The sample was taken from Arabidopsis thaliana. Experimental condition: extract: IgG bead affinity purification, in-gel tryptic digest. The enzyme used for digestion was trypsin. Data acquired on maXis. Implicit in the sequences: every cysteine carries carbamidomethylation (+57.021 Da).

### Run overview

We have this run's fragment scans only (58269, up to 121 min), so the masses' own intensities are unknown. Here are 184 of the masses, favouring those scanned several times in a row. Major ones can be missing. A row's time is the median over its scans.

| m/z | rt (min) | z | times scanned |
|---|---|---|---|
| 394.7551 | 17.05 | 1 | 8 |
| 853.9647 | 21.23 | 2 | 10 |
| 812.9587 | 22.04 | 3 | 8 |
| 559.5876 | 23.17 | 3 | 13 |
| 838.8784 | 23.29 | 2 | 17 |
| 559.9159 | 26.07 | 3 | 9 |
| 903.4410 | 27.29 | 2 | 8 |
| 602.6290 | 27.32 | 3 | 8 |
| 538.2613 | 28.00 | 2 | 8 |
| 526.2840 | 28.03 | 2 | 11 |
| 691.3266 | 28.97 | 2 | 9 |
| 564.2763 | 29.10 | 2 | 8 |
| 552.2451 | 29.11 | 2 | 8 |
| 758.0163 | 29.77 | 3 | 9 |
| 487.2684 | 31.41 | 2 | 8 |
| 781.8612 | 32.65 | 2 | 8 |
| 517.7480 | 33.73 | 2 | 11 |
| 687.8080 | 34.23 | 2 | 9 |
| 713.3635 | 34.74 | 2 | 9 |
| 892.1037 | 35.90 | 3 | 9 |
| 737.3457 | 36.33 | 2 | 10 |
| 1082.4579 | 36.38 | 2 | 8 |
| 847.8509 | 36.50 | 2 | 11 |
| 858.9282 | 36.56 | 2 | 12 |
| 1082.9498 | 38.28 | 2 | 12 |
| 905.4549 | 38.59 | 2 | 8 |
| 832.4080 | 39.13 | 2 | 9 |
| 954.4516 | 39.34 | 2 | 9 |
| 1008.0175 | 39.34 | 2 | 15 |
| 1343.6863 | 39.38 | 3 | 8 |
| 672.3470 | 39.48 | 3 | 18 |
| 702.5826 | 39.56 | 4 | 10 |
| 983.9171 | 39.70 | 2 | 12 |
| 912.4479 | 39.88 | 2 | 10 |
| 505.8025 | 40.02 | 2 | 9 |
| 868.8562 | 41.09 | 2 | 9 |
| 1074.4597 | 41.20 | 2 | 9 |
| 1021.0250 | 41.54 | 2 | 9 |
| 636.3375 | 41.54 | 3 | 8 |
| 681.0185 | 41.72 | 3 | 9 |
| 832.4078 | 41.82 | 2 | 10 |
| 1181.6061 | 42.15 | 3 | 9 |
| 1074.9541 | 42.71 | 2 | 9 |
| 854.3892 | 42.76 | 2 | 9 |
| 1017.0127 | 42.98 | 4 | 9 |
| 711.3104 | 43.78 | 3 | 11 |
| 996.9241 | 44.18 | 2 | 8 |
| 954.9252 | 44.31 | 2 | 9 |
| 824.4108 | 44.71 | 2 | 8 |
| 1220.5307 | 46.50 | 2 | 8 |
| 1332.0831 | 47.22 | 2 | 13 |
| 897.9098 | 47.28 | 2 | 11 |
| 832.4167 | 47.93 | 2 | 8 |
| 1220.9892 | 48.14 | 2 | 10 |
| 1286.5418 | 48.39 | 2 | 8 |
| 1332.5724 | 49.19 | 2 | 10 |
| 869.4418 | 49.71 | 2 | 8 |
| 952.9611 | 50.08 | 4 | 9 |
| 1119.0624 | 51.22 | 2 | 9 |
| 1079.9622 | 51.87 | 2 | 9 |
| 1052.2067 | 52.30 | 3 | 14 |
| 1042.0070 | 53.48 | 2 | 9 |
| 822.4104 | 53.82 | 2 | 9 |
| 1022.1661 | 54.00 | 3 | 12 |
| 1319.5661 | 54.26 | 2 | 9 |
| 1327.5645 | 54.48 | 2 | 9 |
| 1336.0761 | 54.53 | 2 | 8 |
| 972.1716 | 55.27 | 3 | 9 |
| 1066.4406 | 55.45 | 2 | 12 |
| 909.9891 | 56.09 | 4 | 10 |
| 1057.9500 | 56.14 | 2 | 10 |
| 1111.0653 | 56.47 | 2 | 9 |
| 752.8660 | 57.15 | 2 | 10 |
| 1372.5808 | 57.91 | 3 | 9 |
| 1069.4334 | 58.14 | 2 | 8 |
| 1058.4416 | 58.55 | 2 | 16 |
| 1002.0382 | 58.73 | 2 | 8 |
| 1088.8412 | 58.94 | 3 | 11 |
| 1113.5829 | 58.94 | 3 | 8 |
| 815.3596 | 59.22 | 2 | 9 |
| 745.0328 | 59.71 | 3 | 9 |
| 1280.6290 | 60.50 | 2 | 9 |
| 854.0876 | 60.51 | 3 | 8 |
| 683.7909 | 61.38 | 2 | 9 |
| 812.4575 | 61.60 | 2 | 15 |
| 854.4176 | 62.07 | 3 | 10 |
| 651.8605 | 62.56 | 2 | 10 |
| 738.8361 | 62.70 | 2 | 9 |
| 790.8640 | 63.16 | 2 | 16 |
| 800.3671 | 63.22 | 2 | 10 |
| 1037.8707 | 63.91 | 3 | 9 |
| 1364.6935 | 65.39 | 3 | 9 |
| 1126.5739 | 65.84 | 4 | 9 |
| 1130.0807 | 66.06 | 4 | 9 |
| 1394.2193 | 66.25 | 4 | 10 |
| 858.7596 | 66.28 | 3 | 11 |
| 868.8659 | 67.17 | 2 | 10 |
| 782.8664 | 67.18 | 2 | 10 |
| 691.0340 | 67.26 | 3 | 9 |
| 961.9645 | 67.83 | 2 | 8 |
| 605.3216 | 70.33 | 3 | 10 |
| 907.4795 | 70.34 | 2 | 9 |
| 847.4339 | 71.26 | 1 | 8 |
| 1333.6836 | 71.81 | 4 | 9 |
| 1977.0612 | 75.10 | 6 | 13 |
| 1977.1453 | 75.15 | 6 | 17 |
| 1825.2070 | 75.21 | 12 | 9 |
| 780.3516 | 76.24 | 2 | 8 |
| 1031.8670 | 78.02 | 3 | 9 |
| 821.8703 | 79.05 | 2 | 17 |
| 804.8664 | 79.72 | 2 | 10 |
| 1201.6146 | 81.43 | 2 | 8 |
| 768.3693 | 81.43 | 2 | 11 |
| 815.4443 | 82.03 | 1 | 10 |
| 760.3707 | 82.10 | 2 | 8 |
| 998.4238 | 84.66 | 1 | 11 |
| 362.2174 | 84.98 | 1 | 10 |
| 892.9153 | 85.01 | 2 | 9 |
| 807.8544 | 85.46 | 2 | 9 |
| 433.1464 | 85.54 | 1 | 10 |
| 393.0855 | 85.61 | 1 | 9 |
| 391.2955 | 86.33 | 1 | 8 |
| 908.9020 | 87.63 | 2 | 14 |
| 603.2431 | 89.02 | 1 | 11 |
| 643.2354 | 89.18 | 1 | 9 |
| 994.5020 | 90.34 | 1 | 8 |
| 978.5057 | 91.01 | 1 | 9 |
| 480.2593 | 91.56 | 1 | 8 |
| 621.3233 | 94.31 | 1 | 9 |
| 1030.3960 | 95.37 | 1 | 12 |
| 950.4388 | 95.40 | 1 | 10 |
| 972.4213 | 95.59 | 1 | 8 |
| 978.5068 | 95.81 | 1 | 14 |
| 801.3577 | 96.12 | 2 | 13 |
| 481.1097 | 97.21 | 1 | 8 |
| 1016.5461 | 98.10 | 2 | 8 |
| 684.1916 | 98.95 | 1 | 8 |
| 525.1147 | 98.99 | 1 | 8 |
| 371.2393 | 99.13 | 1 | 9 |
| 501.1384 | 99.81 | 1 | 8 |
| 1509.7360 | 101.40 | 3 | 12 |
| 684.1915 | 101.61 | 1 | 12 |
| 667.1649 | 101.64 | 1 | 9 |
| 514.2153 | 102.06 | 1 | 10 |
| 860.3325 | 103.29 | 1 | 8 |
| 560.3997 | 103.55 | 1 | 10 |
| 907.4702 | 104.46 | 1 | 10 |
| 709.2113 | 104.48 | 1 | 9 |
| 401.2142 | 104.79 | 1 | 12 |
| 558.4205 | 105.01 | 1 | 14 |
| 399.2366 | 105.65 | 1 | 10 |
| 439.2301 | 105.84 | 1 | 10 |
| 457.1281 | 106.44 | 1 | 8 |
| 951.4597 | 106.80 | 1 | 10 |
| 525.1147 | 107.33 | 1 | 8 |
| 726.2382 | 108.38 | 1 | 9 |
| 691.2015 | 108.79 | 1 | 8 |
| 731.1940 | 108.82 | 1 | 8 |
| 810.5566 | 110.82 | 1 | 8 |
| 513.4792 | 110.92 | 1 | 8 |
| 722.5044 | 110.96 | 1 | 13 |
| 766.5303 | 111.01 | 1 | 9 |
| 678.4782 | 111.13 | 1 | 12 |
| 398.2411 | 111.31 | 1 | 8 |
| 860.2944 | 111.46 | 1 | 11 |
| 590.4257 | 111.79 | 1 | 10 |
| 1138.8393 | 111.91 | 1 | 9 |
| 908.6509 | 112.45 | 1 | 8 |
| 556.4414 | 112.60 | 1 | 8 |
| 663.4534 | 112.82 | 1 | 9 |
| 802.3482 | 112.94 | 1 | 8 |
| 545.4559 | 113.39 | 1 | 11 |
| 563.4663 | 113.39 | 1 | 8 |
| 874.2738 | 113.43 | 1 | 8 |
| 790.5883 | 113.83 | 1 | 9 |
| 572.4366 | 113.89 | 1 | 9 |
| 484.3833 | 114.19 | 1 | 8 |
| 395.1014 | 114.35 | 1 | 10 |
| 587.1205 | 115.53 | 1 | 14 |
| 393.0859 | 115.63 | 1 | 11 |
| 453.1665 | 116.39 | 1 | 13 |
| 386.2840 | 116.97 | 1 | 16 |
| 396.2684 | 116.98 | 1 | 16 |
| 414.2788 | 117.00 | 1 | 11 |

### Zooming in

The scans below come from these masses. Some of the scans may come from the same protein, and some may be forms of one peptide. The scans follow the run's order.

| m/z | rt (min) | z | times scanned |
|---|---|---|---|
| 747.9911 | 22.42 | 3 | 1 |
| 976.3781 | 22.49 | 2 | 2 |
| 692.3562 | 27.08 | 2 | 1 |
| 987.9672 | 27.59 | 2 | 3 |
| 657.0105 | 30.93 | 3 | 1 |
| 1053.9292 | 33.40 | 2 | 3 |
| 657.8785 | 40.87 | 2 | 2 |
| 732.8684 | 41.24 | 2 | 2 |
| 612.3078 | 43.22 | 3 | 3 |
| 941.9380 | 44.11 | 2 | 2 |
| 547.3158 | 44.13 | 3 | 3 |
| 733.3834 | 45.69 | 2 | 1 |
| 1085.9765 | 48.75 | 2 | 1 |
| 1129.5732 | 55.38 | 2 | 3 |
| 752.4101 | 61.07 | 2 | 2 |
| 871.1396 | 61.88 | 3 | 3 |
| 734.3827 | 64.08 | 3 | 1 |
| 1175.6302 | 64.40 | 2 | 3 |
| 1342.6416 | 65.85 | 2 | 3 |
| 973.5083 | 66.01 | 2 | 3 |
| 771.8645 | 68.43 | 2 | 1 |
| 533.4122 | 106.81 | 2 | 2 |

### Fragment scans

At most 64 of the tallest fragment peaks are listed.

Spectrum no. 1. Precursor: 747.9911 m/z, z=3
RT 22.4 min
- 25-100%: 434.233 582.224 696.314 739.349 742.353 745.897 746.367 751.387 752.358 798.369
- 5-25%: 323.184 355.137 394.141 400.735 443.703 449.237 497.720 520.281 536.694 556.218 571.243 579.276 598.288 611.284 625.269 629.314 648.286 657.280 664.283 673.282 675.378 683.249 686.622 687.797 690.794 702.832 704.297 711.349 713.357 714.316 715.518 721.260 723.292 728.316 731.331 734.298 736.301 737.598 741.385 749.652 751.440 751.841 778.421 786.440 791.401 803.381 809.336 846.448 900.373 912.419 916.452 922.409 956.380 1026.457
Matches:
* ANMHELGM(+15.99)GTTGNNSNYGTTR (0.80)
* ANM(+15.99)HELGMGTTGNNSNYGTTR (0.05)
These differ only in where the modification sits.
Source protein: Amidase domain-containing protein (C24_LOCUS26581, A0A5S9YH71)
Interpreted peaks (top candidate):
434.233 → y4
711.349 → y6
798.369 → y7
912.419 → y8
1026.457 → y9
696.314 → b6
900.373 → b8
736.301 → b7-NH3
571.243 → b11-H2O^2

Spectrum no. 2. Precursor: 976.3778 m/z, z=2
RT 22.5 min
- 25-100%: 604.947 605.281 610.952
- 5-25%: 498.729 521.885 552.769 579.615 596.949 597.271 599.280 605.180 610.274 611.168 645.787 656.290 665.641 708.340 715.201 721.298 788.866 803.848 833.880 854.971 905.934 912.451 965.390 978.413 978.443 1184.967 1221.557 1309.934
Matches: none found

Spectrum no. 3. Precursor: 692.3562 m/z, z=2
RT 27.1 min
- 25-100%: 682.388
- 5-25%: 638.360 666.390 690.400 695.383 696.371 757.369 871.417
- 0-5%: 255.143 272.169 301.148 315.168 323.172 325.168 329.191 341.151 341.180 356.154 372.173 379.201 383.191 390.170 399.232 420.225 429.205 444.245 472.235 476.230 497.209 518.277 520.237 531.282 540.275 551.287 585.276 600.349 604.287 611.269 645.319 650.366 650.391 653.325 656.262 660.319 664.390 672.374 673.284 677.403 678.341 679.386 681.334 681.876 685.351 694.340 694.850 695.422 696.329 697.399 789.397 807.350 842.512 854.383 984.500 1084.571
Matches:
* SNVVINPESPEAK (0.90)
Source protein: Replication protein A 70 kDa DNA-binding subunit D (RPA1D, Q9FME0)
Interpreted peaks:
444.245 → y4
531.282 → y5
660.319 → y6
757.369 → y7
871.417 → y8
984.500 → y9
301.148 → b3
854.383 → y8-NH3
383.191 → b4-NH3

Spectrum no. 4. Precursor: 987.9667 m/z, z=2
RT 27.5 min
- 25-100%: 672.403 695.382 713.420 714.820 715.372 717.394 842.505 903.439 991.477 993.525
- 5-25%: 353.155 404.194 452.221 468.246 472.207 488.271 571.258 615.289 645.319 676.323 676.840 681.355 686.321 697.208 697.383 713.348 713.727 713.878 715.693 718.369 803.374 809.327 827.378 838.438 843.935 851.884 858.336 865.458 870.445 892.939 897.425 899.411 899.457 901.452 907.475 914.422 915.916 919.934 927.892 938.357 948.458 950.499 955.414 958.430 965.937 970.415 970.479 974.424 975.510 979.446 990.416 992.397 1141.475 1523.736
Matches:
* NTHVYAFVEHGNDLGSSK (0.90)
Source protein: Protein TOC75-3, chloroplastic (TOC75-3, Q9STE8)
Interpreted peaks:
914.422 → y9
645.319 → y12^2
1523.736 → y14
353.155 → b3
452.221 → b4
615.289 → b5
686.321 → b6
803.374 → y15-NH3^2
676.323 → b12-H2O^2
979.446 → precursor-NH3^2

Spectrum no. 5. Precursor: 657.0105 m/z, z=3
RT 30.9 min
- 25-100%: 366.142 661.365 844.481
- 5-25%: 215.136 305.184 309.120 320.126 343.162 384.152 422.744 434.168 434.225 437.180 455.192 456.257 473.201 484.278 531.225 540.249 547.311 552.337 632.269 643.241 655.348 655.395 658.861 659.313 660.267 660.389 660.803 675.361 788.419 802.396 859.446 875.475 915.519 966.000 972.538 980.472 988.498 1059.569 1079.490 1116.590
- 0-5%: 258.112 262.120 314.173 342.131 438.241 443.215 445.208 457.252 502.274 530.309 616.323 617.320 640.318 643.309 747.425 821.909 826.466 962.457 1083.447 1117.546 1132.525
Matches:
* EIVHVESGELSIQRPM(+15.99)K as its M+1 isotope (0.50)
* other (0.50)
Source protein: T6D22.13 (At1g08050, Q9LN03), if the peptide is right
Interpreted peaks:
547.311 → y4
675.361 → y5
875.475 → y7
438.241 → y7^2
980.472 → b9
962.457 → b9-H2O
215.136 → a2

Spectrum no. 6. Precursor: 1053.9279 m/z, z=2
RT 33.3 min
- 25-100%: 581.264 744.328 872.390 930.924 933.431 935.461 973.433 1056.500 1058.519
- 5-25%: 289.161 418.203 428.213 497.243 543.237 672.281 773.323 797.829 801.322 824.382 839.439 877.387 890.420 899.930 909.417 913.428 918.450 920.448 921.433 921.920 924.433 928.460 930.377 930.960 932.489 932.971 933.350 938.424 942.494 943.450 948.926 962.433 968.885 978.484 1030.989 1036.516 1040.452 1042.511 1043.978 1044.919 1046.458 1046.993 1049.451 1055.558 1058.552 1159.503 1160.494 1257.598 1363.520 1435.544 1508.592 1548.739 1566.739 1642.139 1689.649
Matches:
* AVAADDEEM(+15.99)DATQYYENR (0.99)
Source protein: Lysine--tRNA ligase, cytoplasmic (At3g11710, Q9ZPI1)
Interpreted peaks:
289.161 → y2
418.203 → y3
581.264 → y4
744.328 → y5
872.390 → y6
973.433 → y7
1159.503 → y9
933.350 → y15^2
968.885 → y16^2
428.213 → b5
543.237 → b6
672.281 → b7
801.322 → b8
1363.520 → b13
1689.649 → b15
1508.592 → b14-H2O
773.323 → a8
1044.919 → precursor-H2O^2

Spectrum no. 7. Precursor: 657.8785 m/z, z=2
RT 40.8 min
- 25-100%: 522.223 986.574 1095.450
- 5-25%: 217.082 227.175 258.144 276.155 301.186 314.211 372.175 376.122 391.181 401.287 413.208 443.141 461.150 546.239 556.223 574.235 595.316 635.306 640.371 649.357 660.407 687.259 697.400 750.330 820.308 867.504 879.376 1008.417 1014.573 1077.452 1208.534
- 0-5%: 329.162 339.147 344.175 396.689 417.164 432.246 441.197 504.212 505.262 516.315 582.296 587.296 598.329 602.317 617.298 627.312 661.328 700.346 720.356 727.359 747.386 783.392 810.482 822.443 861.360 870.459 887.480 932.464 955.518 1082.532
Matches:
* RGDIVGVIGFPGK (0.90)
Source protein: Lysine--tRNA ligase, cytoplasmic (At3g11710, Q9ZPI1)
Interpreted peaks:
301.186 → y3
598.329 → b6
697.400 → b7
810.482 → b8
867.504 → b9
1014.573 → b10
986.574 → a10

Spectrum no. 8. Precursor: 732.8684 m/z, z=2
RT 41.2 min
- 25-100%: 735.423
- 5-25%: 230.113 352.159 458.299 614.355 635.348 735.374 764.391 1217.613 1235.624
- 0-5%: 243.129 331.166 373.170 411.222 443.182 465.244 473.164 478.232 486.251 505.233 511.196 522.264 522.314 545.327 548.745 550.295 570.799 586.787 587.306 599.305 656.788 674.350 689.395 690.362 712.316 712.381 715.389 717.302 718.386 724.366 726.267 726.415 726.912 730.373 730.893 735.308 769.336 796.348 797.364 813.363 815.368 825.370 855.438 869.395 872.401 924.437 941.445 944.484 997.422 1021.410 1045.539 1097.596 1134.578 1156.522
Matches:
* DVHLGIEPTTATPN (0.99)
Source protein: Protein arginine N-methyltransferase 1.5 (PMRT15, Q8GWT4)
Interpreted peaks:
230.113 → y2
352.159 → b3
465.244 → b4
522.264 → b5
635.348 → b6
764.391 → b7
1134.578 → b11
1235.624 → b12
813.363 → y8-NH3
944.484 → b9-H2O
1045.539 → b10-H2O
1217.613 → b12-H2O

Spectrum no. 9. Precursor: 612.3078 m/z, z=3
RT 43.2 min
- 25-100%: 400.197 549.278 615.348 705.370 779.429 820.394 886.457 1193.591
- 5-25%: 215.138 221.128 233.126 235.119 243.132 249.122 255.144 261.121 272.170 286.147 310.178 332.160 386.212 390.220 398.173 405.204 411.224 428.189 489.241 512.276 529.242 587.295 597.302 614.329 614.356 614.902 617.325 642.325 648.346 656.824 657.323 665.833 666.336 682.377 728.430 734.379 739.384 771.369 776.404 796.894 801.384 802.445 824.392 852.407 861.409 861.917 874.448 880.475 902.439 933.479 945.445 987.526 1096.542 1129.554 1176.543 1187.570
Matches:
* LEYVHPYLDGVYNPR (0.99)
Source protein: Protein TOC75-3, chloroplastic (TOC75-3, Q9STE8)
Interpreted peaks:
272.170 → y2
386.212 → y3
549.278 → y4
648.346 → y5
705.370 → y6
820.394 → y7
933.479 → y8
1096.542 → y9
1193.591 → y10
597.302 → y10^2
665.833 → y11^2
796.894 → y13^2
861.409 → y14^2
243.132 → b2
642.325 → b5
739.384 → b6
902.439 → b7
1187.570 → b10
255.144 → y2-NH3
656.824 → y11-H2O^2
657.323 → y11-NH3^2
852.407 → y14-H2O^2
215.138 → a2
614.329 → a5
874.448 → a7
233.126 → PY-CO internal
235.119 → HP internal
261.121 → PY internal
400.197 → YVH internal
529.242 → EYVH internal
666.336 → y11^2 isotope
861.917 → y14^2 isotope

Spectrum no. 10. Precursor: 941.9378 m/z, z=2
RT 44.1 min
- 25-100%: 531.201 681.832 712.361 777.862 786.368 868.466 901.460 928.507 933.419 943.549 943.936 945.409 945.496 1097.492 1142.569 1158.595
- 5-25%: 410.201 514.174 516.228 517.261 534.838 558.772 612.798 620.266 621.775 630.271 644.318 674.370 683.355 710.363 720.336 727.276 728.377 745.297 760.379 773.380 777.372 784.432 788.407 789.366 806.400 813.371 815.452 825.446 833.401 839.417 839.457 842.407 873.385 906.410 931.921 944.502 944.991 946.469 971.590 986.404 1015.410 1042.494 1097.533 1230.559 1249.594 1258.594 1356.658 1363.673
Matches:
* AEYAVDHNN(+0.98)GTGALFFR (0.30)
* other (0.70)
Source protein: Protein TOC75-3, chloroplastic (TOC75-3, Q9STE8), if the peptide is right
Interpreted peaks:
868.466 → y8
1097.533 → y10
760.379 → y14^2
906.410 → y16^2
1015.410 → b9
933.419 → precursor-NH3^2

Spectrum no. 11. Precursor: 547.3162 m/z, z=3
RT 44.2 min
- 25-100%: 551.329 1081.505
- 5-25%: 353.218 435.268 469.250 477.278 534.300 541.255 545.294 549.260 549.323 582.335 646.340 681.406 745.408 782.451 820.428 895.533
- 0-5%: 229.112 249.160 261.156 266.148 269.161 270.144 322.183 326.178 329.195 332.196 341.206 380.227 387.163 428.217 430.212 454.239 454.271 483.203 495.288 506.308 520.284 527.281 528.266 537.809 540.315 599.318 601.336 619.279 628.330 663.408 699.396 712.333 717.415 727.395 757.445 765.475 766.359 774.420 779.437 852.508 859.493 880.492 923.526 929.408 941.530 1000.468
Matches:
* KSSLETVLTVLHAGGK (0.99)
Source protein: DNA gyrase subunit B, chloroplastic (GYRBC, Q9SS38) (or a close relative)
Interpreted peaks:
261.156 → y3
332.196 → y4
469.250 → y5
582.335 → y6
681.406 → y7
341.206 → y7^2
782.451 → y8
895.533 → y9
545.294 → b5
646.340 → b6
745.408 → b7
527.281 → b5-H2O
528.266 → b5-NH3
628.330 → b6-H2O
727.395 → b7-H2O
941.530 → b9-H2O
717.415 → a7

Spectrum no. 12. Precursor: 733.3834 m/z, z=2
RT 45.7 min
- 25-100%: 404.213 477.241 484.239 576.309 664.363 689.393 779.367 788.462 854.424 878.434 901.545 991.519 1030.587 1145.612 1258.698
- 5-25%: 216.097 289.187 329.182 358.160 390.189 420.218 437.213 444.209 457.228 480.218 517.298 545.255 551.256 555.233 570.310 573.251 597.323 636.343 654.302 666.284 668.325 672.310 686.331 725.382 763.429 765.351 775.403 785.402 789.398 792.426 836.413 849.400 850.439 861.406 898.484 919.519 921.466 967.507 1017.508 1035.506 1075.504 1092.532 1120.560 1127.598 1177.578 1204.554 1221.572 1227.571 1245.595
Matches:
* VGDFQGVSLSTISR (0.60)
* other (0.40)
Source protein: Replication protein A 70 kDa DNA-binding subunit D (RPA1D, Q9FME0), if the peptide is right
Interpreted peaks:
763.429 → y7
919.519 → y9

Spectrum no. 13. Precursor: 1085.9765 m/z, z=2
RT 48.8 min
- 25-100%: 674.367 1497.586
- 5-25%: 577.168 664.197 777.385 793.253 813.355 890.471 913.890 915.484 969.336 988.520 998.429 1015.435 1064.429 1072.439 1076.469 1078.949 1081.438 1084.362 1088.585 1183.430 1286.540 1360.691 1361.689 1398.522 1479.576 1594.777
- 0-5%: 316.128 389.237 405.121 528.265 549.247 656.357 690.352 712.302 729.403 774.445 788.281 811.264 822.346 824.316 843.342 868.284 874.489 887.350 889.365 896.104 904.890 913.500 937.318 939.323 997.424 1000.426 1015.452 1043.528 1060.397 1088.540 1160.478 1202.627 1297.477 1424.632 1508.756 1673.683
Matches: no reliable match

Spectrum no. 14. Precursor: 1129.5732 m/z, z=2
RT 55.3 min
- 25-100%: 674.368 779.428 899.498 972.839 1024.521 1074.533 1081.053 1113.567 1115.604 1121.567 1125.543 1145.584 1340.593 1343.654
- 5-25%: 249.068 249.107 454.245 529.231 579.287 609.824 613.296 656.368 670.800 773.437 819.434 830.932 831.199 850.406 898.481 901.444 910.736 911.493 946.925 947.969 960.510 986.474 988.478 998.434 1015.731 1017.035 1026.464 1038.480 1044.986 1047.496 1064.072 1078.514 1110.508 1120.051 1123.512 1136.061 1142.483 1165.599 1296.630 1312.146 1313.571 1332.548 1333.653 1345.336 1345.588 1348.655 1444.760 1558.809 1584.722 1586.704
Matches:
* QAAMQAVNSLVADGGTNIAEGLK (0.60)
* other (0.40)
Source protein: T6D22.13 (At1g08050, Q9LN03), if the peptide is right
Interpreted peaks:
1074.533 → y11
1145.584 → y12
1444.760 → y15
1558.809 → y16
1113.567 → b11

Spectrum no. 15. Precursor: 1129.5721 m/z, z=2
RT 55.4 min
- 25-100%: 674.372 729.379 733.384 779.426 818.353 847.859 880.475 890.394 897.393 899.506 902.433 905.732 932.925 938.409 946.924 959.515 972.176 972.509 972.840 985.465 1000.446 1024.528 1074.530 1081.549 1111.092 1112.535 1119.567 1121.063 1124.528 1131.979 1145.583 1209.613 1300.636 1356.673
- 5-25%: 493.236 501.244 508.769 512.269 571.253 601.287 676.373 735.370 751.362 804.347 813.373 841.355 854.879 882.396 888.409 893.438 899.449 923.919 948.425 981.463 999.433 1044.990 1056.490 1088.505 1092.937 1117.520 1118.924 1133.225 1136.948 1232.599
Matches:
* QAAMQAVNSLVADGGTNIAEGLK (0.60)
* other (0.40)
Source protein: T6D22.13 (At1g08050, Q9LN03), if the peptide is right
Interpreted peaks:
959.515 → y10
1074.530 → y11
1145.583 → y12
601.287 → b6
1356.673 → b14
1121.063 → precursor-NH3^2

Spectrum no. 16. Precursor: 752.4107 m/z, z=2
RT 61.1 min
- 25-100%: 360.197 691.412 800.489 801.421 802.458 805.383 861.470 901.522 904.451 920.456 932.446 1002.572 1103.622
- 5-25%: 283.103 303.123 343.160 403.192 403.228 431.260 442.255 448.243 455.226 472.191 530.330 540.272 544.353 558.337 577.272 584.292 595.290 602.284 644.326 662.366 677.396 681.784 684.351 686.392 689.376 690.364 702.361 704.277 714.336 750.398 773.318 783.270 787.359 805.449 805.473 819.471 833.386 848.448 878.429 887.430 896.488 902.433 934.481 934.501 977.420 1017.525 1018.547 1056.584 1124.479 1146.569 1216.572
Matches:
* ASELTTVLMVVGAGR (0.99)
Source protein: Protein arginine N-methyltransferase 1.5 (PMRT15, Q8GWT4)
Interpreted peaks:
360.197 → y4
558.337 → y6
689.376 → y7
802.458 → y8
901.522 → y9
1002.572 → y10
1103.622 → y11
702.361 → b7
684.351 → b7-H2O

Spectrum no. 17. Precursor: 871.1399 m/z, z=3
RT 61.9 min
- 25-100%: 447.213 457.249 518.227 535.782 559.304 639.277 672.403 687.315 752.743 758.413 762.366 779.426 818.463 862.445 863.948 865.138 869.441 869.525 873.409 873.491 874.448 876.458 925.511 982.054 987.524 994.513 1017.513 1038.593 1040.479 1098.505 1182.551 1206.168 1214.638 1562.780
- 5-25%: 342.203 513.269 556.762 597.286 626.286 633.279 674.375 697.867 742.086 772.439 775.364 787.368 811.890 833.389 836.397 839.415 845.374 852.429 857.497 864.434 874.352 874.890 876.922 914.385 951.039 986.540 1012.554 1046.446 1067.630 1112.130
Matches:
* EATSFLLDVLKPNLPEHAFLQTK (0.90)
Source protein: Clathrin heavy chain 2 (CHC2, Q0WLB5)
Interpreted peaks:
535.782 → y9^2
697.867 → y12^2
818.463 → y14^2
925.511 → y16^2
982.054 → y17^2
1038.593 → y18^2
1112.130 → y19^2
1206.168 → y21^2
518.227 → b5-H2O
865.138 → precursor-H2O^3

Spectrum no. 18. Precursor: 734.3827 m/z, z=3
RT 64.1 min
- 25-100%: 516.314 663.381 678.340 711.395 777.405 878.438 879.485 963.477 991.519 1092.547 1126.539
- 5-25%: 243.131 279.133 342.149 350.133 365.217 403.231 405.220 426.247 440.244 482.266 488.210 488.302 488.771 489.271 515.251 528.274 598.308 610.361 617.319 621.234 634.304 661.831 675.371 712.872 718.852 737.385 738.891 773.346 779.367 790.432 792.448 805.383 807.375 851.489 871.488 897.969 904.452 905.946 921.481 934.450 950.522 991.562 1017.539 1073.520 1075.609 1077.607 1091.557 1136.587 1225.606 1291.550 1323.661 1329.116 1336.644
Matches:
* ARPCLLPAPVYGEVMQMLR (0.90)
Source protein: Protein TOC75-3, chloroplastic (TOC75-3, Q9STE8)
Interpreted peaks:
678.340 → y5
777.405 → y6
963.477 → y8
1126.539 → y9
1225.606 → y10
661.831 → y11^2
598.308 → b5
711.395 → b6
879.485 → b8
440.244 → b8^2
488.771 → b9^2
1075.609 → b10
712.872 → b13^2
790.432 → b7-H2O
851.489 → a8
350.133 → YGE internal
365.217 → PAPV internal

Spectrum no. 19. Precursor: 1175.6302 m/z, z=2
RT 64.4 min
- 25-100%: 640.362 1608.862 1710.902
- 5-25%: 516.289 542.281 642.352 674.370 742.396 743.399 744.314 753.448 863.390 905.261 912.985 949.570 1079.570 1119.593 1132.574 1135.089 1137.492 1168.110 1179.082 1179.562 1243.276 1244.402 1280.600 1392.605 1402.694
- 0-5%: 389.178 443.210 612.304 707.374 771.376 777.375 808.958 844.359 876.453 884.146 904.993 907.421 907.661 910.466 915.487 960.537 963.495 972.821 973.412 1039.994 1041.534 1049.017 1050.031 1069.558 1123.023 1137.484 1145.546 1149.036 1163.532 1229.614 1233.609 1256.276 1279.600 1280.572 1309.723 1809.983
Matches:
* DVDVIVTPTTGMTAPVIPPDALK (0.90)
Source protein: Amidase domain-containing protein (C24_LOCUS26581, A0A5S9YH71)
Interpreted peaks:
640.362 → y6
753.448 → y7
949.570 → y9
1309.723 → y13
1608.862 → y16
904.993 → y18^2
542.281 → b5
742.396 → b7
1041.534 → b10
1229.614 → b12
1710.902 → b17

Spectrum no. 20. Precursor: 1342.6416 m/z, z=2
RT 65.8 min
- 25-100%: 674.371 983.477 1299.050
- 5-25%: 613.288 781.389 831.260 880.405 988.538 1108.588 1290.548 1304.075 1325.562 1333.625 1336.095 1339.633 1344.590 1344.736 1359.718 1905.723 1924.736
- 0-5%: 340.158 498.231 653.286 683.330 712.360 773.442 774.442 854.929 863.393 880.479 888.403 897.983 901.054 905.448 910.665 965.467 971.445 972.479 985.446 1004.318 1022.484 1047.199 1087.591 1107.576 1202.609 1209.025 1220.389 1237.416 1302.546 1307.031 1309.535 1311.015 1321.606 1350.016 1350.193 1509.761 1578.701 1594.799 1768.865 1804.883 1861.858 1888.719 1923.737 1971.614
Matches: none found

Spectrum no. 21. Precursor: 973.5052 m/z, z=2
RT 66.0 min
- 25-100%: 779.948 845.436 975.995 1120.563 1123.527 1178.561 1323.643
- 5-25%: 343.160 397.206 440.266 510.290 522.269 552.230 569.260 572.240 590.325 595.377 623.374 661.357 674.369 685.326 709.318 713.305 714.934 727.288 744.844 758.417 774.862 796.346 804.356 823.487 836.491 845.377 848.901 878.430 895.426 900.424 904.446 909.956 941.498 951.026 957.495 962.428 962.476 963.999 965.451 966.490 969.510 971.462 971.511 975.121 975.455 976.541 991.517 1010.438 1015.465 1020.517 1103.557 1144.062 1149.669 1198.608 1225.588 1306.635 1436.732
Matches:
* APLDLITVLDVSGSM(+15.99)DGVK (0.90)
Source protein: T6D22.13 (At1g08050, Q9LN03)
Interpreted peaks:
709.318 → y7
796.346 → y8
895.426 → y9
1010.438 → y10
1123.527 → y11
1323.643 → y13
1436.732 → y14
397.206 → b4
510.290 → b5
623.374 → b6
823.487 → b8
595.377 → a6

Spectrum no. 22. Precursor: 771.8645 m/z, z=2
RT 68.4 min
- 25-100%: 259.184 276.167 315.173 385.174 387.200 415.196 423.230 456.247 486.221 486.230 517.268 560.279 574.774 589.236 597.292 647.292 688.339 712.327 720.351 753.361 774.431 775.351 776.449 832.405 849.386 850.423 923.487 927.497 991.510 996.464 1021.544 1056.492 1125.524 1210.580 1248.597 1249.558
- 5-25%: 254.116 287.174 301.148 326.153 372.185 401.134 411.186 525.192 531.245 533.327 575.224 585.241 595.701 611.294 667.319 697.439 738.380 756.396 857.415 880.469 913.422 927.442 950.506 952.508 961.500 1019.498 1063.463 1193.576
Matches: unknown

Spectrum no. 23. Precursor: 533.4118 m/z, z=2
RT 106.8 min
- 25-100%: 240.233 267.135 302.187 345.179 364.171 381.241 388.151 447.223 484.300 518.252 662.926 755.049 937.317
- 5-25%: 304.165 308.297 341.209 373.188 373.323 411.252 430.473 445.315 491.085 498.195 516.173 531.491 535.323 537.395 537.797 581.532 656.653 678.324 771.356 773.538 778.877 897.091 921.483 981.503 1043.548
Matches: no peptide assigned

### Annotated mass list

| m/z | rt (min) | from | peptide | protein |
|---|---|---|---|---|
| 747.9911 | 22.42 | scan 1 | ANMHELGM(+15.99)GTTGNNSNYGTTR (site uncertain) | Amidase domain-containing protein (A0A5S9YH71) |
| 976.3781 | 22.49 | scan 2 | unassigned | - |
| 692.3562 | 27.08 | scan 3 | SNVVINPESPEAK | RPA1D |
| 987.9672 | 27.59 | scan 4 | NTHVYAFVEHGNDLGSSK | TOC75-3 |
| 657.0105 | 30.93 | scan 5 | EIVHVESGELSIQRPM(+15.99)K as its M+1 isotope (only a guess) | T6D22.13 (Q9LN03), if the peptide is right |
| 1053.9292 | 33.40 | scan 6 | AVAADDEEM(+15.99)DATQYYENR | At3g11710 |
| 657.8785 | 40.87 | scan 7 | RGDIVGVIGFPGK | At3g11710 |
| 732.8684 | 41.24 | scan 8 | DVHLGIEPTTATPN | PMRT15 |
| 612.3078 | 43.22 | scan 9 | LEYVHPYLDGVYNPR | TOC75-3 |
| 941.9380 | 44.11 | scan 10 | AEYAVDHNN(+0.98)GTGALFFR (only a guess) | TOC75-3, if the peptide is right |
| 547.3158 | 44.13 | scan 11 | KSSLETVLTVLHAGGK | GYRBC (or a close relative) |
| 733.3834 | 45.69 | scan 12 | VGDFQGVSLSTISR (uncertain) | RPA1D, if the peptide is right |
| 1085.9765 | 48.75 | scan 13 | unassigned | - |
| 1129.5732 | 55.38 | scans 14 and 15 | QAAMQAVNSLVADGGTNIAEGLK (uncertain) | T6D22.13 (Q9LN03), if the peptide is right |
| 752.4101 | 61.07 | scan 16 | ASELTTVLMVVGAGR | PMRT15 |
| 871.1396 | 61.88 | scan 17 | EATSFLLDVLKPNLPEHAFLQTK | CHC2 |
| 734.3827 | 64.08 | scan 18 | ARPCLLPAPVYGEVMQMLR | TOC75-3 |
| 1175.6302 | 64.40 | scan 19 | DVDVIVTPTTGMTAPVIPPDALK | Amidase domain-containing protein (A0A5S9YH71) |
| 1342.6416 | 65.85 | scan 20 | unassigned | - |
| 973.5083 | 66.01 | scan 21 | APLDLITVLDVSGSM(+15.99)DGVK | T6D22.13 (Q9LN03) |
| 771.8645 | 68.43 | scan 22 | unassigned | - |
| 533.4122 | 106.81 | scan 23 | unassigned | - |

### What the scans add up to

- Scans 1 and 19: 2 peptides of Amidase domain-containing protein (C24_LOCUS26581, A0A5S9YH71). These scans cover residues 292-312 and 547-569 of its 650 residues.
- Scans 4, 9 and 18: 3 peptides of Protein TOC75-3, chloroplastic (TOC75-3, Q9STE8). These scans cover residues 297-315, 514-528 and 750-767 of its 818 residues. Scan 10 may belong here too.
- Scans 6 and 7: 2 peptides of Lysine--tRNA ligase, cytoplasmic (At3g11710, Q9ZPI1). These scans cover residues 77-94 and 193-205 of its 626 residues.
- Scans 8 and 16: 2 peptides of Protein arginine N-methyltransferase 1.5 (PMRT15, Q8GWT4). These scans cover residues 360-374 and 567-580 of its 642 residues.